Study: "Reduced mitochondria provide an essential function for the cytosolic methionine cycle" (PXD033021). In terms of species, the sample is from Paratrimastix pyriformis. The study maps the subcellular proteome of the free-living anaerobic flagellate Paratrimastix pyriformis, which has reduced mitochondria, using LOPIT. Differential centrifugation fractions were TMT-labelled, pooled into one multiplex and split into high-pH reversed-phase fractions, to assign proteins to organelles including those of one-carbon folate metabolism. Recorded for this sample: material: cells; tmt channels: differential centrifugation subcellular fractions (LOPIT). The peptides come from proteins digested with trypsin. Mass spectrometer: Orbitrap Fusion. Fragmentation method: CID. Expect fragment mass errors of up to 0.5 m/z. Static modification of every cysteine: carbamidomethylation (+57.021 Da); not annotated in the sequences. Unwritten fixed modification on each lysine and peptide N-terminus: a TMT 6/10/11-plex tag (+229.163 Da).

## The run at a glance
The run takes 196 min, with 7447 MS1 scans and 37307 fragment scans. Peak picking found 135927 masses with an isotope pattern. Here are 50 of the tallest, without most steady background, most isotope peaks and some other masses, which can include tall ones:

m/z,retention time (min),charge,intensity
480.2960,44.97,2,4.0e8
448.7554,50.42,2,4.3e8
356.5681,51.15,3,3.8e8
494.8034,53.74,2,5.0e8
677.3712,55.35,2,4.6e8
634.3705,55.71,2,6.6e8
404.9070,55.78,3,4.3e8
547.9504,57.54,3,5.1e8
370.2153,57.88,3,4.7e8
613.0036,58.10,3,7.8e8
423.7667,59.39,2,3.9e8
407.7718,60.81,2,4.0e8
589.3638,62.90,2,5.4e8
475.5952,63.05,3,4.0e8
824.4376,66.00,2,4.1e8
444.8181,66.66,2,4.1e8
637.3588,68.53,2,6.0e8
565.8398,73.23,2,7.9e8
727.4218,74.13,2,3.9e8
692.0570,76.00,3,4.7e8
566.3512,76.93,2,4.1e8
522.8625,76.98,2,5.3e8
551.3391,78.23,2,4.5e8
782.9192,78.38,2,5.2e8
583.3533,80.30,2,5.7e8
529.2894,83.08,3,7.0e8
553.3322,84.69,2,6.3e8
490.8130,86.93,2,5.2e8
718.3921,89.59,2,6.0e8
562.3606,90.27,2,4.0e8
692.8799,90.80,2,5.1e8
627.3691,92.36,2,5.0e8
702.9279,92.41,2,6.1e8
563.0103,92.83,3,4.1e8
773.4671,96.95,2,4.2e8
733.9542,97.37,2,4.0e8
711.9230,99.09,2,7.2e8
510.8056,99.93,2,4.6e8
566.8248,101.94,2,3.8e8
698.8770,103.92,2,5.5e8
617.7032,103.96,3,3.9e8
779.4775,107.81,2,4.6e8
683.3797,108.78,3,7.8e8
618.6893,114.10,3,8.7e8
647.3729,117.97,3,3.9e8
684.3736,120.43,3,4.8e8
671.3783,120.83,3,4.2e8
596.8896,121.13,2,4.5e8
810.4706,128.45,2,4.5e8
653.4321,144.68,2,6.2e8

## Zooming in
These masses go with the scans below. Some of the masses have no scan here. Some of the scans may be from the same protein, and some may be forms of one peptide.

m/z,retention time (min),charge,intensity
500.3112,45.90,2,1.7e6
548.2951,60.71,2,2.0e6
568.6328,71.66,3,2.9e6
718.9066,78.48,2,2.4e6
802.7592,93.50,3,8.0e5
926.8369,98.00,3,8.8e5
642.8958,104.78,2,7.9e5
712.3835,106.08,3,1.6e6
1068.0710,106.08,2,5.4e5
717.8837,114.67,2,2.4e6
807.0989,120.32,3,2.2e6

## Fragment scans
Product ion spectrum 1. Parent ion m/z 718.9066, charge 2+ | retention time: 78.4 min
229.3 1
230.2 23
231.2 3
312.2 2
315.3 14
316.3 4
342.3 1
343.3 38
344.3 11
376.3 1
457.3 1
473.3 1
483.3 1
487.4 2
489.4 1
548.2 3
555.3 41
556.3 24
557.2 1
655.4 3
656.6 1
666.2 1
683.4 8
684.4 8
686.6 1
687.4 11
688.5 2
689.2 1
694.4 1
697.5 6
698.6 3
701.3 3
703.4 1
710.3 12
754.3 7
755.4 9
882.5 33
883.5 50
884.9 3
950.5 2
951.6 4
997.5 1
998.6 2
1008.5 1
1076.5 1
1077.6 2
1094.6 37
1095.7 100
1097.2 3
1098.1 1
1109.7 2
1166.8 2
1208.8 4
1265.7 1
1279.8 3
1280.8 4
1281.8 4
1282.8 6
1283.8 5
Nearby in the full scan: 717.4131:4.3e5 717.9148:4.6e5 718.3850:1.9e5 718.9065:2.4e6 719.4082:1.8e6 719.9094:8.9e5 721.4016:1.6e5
Fragment ions:
y(10) 882.5
y(12) 1094.6
b(1) 343.3
b(3) 555.3
b(8) 950.5
a(1) 315.3
a(5) 655.4
Match: LPDGAAPVGTGPR
Confidence: 99%

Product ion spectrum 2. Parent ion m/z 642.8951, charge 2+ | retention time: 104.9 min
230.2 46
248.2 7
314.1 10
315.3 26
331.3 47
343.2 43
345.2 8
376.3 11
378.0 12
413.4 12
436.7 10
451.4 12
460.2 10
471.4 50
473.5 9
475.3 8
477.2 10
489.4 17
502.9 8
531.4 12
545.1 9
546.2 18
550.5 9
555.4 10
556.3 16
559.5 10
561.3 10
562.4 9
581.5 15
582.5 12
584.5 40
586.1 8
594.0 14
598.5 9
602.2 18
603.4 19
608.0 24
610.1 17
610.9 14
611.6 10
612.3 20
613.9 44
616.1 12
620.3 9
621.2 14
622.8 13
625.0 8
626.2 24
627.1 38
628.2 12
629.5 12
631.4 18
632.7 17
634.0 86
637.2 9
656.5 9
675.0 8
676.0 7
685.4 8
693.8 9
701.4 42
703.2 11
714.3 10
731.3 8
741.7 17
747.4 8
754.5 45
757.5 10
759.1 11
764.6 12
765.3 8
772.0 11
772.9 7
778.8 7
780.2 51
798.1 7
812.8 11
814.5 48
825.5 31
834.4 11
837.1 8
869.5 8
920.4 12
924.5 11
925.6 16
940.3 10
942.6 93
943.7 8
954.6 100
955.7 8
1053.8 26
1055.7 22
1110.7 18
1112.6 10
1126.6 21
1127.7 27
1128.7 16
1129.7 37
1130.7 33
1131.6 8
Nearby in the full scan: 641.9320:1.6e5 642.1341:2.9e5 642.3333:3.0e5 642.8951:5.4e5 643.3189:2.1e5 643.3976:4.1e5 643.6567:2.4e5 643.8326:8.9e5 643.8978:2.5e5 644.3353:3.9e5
Fragment ions:
y(3) 331.3
y(4) 460.2
y(5) 531.4
y(7) 701.4
y(8) 814.5
y(9) 942.6
b(1) 343.2
b(2) 471.4
b(3) 584.5
b(5) 754.5
b(6) 825.5
b(7) 954.6
b(8) 1053.8
b(9) 1110.7
a(1) 315.3
precursor-H2O 2+ 634.0
y(9) isotope 943.7
b(7) isotope 955.7
Match: IQLGLAEVGR
Confidence: 99%

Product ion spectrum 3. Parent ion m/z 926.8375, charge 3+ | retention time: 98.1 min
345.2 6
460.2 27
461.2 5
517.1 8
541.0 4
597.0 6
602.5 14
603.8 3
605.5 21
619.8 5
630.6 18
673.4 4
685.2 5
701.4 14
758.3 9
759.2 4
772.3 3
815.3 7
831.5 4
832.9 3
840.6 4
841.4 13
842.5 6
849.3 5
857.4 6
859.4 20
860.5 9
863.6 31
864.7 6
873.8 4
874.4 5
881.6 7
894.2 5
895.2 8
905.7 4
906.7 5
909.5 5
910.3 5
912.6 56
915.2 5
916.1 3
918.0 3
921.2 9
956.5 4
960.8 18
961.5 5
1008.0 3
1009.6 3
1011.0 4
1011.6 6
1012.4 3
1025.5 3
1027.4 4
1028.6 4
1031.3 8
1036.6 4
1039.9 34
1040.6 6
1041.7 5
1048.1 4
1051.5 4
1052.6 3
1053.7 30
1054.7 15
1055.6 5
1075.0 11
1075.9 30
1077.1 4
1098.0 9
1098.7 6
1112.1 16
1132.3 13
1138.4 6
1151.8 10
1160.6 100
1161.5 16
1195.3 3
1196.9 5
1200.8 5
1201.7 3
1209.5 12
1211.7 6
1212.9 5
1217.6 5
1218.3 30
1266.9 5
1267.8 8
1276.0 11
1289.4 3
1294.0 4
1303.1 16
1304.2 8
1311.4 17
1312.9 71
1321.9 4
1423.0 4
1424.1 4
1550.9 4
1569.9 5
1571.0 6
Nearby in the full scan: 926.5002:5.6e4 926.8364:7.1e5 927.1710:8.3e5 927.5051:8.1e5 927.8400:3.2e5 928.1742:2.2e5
Fragment ions:
y(9) 857.4
y(11) 1053.7
y(12) 2+ 605.5
y(19) 2+ 960.8
y(21) 2+ 1039.9
y(22) 2+ 1075.0
b(1) 345.2
b(3) 517.1
b(5) 701.4
b(6) 758.3
b(7) 859.4
b(9) 1027.4
b(10) 1098.7
b(11) 1211.7
b(14) 1569.9
b(15) 2+ 863.6
b(17) 2+ 961.5
b(21) 2+ 1112.1
b(25) 2+ 1303.1
y(11)-NH3 1036.6
b(9)-H2O 1009.6
y(4) or b(2) 460.2
y(18)-H2O 3+ or a(4) 602.5
b(7)-H2O or y(16) 2+ 841.4
y(12) or y(25)-NH3 2+ 1209.5
precursor-H2O 3+ 921.2
b(6) isotope 759.2
b(7) isotope 860.5
y(11) isotope 1054.7
b(11) isotope 1212.9
Match: DDGLAGTPAALQTERPVTAGAPTLAR
Confidence: 99%

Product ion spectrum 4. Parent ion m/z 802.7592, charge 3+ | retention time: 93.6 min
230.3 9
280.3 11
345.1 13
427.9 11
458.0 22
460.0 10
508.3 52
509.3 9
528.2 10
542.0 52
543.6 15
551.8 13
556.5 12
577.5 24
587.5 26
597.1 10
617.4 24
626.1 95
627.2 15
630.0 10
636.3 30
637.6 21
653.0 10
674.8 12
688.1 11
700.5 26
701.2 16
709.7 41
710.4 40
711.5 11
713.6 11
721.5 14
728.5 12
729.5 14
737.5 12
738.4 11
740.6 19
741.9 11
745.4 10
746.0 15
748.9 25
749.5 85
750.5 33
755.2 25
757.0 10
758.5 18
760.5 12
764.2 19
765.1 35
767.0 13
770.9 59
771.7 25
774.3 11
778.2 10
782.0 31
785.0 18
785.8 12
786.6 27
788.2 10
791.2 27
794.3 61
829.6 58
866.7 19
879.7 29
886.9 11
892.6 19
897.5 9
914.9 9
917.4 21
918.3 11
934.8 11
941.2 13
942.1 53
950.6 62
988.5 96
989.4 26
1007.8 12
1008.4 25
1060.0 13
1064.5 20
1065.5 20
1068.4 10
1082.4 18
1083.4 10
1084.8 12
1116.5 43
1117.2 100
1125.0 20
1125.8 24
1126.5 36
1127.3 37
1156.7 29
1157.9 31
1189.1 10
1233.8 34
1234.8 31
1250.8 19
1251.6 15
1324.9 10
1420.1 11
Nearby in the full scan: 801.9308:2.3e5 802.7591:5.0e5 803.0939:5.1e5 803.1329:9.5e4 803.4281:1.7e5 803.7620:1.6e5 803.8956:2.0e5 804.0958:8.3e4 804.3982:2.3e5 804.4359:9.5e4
Fragment ions:
y(4) 2+ 280.3
y(7) 2+ 458.0
y(9) 2+ 542.0
y(10) 2+ 577.5
y(11) 1250.8
y(11) 2+ 626.1
y(13) 2+ 709.7
y(14) 2+ 745.4
y(16) 2+ 829.6
y(19) 2+ 1007.8
b(2) 508.3
b(3) 636.3
b(4) 749.5
b(7) 988.5
b(9) 1156.7
b(11) 1324.9
b(19) 2+ 1116.5
y(7)-NH3 897.5
a(4) 721.5
b(2) isotope 509.3
b(4) isotope 750.5
b(7) isotope 989.4
y(11) isotope 1251.6
Match: YDQLPAAPAPAPAPEELRDR
Confidence: 99%

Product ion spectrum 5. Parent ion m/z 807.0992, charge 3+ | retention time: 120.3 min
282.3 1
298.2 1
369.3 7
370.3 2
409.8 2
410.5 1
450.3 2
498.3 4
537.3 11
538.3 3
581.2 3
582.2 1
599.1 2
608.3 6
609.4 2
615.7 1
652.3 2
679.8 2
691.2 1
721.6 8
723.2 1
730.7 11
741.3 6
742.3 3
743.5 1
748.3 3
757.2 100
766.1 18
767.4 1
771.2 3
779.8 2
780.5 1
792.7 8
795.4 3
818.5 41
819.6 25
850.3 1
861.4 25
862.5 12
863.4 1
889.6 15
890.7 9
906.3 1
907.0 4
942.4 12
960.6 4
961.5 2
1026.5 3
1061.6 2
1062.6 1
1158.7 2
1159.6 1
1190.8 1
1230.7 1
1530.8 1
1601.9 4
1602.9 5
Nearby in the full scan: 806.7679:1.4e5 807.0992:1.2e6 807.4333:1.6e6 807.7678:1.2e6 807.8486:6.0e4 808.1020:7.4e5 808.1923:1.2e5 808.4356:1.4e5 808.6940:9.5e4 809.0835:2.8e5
Fragment ions:
y(3) 369.3
y(5) 537.3
y(6) 608.3
y(8) 818.5
y(8) 2+ 409.8
y(9) 889.6
y(10) 960.6
y(11) 1061.6
b(6) 748.3
b(7) 861.4
b(10) 1158.7
b(13) 2+ 730.7
b(14) 1530.8
b(14) 2+ 766.1
b(15) 1601.9
b(18) 2+ 942.4
b(14)-H2O 2+ 757.2
y(7) or b(13)-H2O 2+ 721.6
y(3) isotope 370.3
y(5) isotope 538.3
y(6) isotope 609.4
y(8) isotope 819.6
b(7) isotope 862.5
y(9) isotope 890.7
y(10) isotope 961.5
y(11) isotope 1062.6
b(10) isotope 1159.6
Match: DGAFAGIPAEAETAAPIAPAPPR
Confidence: 99%

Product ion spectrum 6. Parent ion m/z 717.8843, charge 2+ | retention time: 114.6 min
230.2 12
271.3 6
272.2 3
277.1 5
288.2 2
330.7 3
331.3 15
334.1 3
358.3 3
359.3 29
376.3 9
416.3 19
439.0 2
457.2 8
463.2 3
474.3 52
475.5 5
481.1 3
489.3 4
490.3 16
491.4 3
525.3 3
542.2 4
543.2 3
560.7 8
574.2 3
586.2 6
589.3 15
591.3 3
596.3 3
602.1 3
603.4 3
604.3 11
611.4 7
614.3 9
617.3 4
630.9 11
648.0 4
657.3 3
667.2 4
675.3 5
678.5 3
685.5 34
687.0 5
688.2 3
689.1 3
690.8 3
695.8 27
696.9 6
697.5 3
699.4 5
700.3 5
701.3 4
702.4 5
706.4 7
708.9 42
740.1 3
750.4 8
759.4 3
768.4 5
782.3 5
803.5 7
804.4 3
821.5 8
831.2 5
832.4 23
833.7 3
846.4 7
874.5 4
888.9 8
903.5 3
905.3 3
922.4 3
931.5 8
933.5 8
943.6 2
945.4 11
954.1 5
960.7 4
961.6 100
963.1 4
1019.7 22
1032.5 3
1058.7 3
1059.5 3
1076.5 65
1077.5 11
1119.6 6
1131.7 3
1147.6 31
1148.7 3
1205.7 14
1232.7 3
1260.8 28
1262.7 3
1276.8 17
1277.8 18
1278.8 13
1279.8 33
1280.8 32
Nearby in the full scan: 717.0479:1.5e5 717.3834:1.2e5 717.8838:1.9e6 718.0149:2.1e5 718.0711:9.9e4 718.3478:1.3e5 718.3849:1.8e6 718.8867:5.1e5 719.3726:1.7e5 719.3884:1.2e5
Fragment ions:
y(2) 288.2
y(3) 474.3
y(4) 603.4
y(5) 750.4
y(6) 821.5
y(8) 1019.7
y(9) 1076.5
b(1) 359.3
b(2) 416.3
b(4) 614.3
b(5) 685.5
b(6) 832.4
b(7) 961.6
b(8) 1147.6
b(9) 1260.8
y(2)-NH3 271.3
y(3)-NH3 457.2
y(6)-H2O 803.5
y(9)-H2O 1058.7
b(4)-H2O 596.3
b(7)-H2O 943.6
a(1) 331.3
precursor-H2O 2+ 708.9
y(3) isotope 475.5
y(9) isotope 1077.5
b(8) isotope 1148.7
Match: EGPTAFEWLR
Confidence: 99%

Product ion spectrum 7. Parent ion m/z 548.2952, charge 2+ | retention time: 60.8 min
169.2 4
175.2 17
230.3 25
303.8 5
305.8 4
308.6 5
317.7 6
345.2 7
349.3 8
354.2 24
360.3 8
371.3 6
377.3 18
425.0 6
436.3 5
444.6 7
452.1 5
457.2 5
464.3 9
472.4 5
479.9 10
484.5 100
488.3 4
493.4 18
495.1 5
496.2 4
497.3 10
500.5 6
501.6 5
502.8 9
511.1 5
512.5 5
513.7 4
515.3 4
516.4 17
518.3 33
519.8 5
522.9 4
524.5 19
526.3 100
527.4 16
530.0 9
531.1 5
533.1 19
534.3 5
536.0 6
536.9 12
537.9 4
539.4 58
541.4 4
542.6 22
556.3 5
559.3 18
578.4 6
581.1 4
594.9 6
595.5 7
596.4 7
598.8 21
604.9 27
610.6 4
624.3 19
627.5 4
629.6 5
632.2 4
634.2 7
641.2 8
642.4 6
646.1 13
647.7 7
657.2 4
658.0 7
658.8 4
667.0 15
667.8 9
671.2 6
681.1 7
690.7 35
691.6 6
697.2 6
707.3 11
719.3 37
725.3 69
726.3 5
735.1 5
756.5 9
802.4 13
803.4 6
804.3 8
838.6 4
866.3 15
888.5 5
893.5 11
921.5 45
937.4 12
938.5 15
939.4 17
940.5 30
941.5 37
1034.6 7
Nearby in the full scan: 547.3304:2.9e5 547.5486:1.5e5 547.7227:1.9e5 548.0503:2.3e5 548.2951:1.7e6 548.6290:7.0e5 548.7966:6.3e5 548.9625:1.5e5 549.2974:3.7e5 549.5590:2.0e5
Fragment ions:
y(1) 175.2
y(3) 371.3
y(6) 719.3
b(1) 377.3
b(2) 464.3
b(3) 624.3
b(4) 725.3
b(6) 921.5
y(3)-NH3 354.2
b(4)-H2O 707.3
a(1) 349.3
a(2) 436.3
precursor-H2O 2+ 539.4
b(4) isotope 726.3
Match: FSCTPVR
Confidence: 45%

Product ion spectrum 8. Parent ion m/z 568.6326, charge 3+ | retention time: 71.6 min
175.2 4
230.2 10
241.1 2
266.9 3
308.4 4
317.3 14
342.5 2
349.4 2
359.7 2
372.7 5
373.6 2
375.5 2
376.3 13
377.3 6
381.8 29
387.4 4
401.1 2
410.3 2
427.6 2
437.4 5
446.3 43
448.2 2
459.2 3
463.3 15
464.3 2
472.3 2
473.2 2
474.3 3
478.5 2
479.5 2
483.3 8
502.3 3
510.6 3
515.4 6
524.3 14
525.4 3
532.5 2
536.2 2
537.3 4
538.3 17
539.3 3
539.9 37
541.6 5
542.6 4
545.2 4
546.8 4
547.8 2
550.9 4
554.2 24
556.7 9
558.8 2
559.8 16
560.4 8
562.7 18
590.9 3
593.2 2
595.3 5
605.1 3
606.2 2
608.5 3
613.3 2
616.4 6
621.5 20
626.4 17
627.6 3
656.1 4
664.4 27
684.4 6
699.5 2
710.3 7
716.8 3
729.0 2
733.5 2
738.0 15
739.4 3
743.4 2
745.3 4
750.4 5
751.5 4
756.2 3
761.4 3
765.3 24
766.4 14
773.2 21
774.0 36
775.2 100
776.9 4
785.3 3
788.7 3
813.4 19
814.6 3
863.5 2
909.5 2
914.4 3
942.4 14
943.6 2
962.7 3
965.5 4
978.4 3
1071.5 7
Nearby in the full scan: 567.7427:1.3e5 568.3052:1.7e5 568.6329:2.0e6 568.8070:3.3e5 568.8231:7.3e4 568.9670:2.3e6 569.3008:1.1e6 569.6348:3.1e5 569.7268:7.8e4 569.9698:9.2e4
Fragment ions:
y(1) 175.2
y(2) 532.5
y(3) 2+ 317.3
y(4) 2+ 381.8
y(5) 2+ 446.3
y(7) 2+ 590.9
y(8) 2+ 664.4
b(2) 524.3
b(3) 684.4
b(4) 813.4
b(5) 942.4
b(6) 1071.5
b(8) 2+ 765.3
precursor-H2O 3+ 562.7
b(2) isotope 525.4
b(5) isotope 943.6
Match: FFCEEETKR
Confidence: 99%

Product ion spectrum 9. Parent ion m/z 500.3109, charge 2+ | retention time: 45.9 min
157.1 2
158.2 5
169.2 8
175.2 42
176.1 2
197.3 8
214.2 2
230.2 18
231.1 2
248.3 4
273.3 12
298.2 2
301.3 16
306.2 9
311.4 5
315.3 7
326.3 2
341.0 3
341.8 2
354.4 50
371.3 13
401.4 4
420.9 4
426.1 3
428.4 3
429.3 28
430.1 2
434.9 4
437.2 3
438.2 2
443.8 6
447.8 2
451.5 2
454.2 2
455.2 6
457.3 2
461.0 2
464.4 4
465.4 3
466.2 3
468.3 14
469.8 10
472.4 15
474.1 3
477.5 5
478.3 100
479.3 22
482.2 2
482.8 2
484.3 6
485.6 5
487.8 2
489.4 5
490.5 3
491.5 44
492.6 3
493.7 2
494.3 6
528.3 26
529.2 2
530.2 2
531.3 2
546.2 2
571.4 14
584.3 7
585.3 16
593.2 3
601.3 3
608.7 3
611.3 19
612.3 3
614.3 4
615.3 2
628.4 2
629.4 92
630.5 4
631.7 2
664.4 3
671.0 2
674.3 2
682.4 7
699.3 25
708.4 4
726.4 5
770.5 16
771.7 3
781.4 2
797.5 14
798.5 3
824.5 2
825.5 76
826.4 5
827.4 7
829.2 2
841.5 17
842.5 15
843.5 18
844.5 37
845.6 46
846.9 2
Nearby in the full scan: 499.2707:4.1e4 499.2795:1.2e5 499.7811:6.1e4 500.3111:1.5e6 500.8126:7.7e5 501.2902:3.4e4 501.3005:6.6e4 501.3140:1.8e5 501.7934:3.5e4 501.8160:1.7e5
Fragment ions:
y(1) 175.2
y(3) 371.3
y(4) 472.4
y(5) 571.4
y(6) 699.3
b(1) 301.3
b(2) 429.3
b(3) 528.3
b(4) 629.4
b(5) 726.4
b(6) 825.5
y(1)-NH3 158.2
b(4)-H2O 611.3
b(5)-H2O 708.4
a(1) 273.3
a(2) 401.4
a(6) 797.5
precursor-H2O 2+ 491.5
b(2) isotope 430.1
b(3) isotope 529.2
b(4) isotope 630.5
b(6) isotope 826.4
Match: AQVTPVR
Confidence: 99%

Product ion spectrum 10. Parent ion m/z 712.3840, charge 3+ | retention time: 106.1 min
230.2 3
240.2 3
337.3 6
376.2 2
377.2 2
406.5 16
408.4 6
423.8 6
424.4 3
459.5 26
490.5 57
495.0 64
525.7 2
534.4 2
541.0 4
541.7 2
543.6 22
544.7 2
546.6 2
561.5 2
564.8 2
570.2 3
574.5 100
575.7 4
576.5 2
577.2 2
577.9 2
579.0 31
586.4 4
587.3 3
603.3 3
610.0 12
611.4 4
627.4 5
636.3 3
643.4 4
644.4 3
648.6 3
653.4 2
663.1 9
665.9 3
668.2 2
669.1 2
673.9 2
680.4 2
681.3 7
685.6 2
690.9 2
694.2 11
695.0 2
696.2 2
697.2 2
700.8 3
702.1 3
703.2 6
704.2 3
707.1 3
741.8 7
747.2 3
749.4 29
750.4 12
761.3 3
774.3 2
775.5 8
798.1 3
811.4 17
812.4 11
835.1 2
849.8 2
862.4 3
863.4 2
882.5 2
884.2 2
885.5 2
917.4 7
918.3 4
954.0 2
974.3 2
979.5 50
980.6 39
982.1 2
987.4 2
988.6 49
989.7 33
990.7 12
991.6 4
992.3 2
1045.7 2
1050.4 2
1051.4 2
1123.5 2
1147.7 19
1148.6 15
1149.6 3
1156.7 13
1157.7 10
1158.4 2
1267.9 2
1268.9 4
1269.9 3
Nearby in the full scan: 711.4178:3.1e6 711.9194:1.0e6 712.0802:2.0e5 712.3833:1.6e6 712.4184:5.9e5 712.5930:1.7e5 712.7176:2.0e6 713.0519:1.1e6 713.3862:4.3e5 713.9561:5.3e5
Against scan 4, the neutral mass is about 271.13 Da lighter. The peaks in common include scan 4's b(4), b(7) and b(9). Moved by the same mass, divided by the ion's charge: scan 4's y(9) 2+ to 406.5 (y(7) 2+ here), y(11) to 979.5 (y(9) here), y(11) 2+ to 490.5 (y(9) 2+ here), y(13) 2+ to 574.5 (y(11) 2+ here), y(14) 2+ to 610.0 (y(12) 2+ here).
Fragment ions:
y(5) 643.4
y(7) 811.4
y(7) 2+ 406.5
y(8) 882.5
y(9) 979.5
y(9) 2+ 490.5
y(11) 1147.7
y(11) 2+ 574.5
y(12) 2+ 610.0
y(14) 2+ 694.2
b(4) 749.4
b(6) 917.4
b(6) 2+ 459.5
b(7) 988.6
b(7) 2+ 495.0
b(8) 2+ 543.6
b(9) 1156.7
b(9) 2+ 579.0
b(10) 2+ 627.4
b(11) 2+ 663.1
y(7) isotope 812.4
b(6) isotope 918.3
y(9) isotope 980.6
b(7) isotope 989.7
y(11) isotope 1148.6
b(9) isotope 1157.7
Match: YDQLPAAPAPAPAPEELR
Confidence: 99%

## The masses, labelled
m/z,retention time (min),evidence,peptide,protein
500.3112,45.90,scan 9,AQVTPVR,Microtubule-associated protein (A0ABQ8UT06)
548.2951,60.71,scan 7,FSCTPVR (only a guess),"Microtubule-associated protein (A0ABQ8UT06), if the peptide is right"
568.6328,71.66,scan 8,FFCEEETKR,Microtubule-associated protein (A0ABQ8UT06)
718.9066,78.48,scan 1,LPDGAAPVGTGPR,Microtubule-associated protein (A0ABQ8UT06)
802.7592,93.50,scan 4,YDQLPAAPAPAPAPEELRDR,Microtubule-associated protein (A0ABQ8UT06)
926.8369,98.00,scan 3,DDGLAGTPAALQTERPVTAGAPTLAR,Microtubule-associated protein (A0ABQ8UT06)
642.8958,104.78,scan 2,IQLGLAEVGR,Microtubule-associated protein (A0ABQ8UT06)
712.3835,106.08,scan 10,YDQLPAAPAPAPAPEELR,Microtubule-associated protein (A0ABQ8UT06)
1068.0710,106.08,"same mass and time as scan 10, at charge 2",YDQLPAAPAPAPAPEELR,Microtubule-associated protein (A0ABQ8UT06)
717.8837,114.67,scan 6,EGPTAFEWLR,Microtubule-associated protein (A0ABQ8UT06)
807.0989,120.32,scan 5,DGAFAGIPAEAETAAPIAPAPPR,Microtubule-associated protein (A0ABQ8UT06)

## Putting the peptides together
- Scans 1, 2, 3, 4, 5, 6, 8, 9 and 10: 9 peptides of Microtubule-associated protein (PAPYR_2666, A0ABQ8UT06). These scans cover residues 258-266, 677-696, 1166-1175, 1198-1207, 1296-1321, 1377-1383, 1443-1455 and 1475-1497 of its 1735 residues. Scan 7 may belong here too.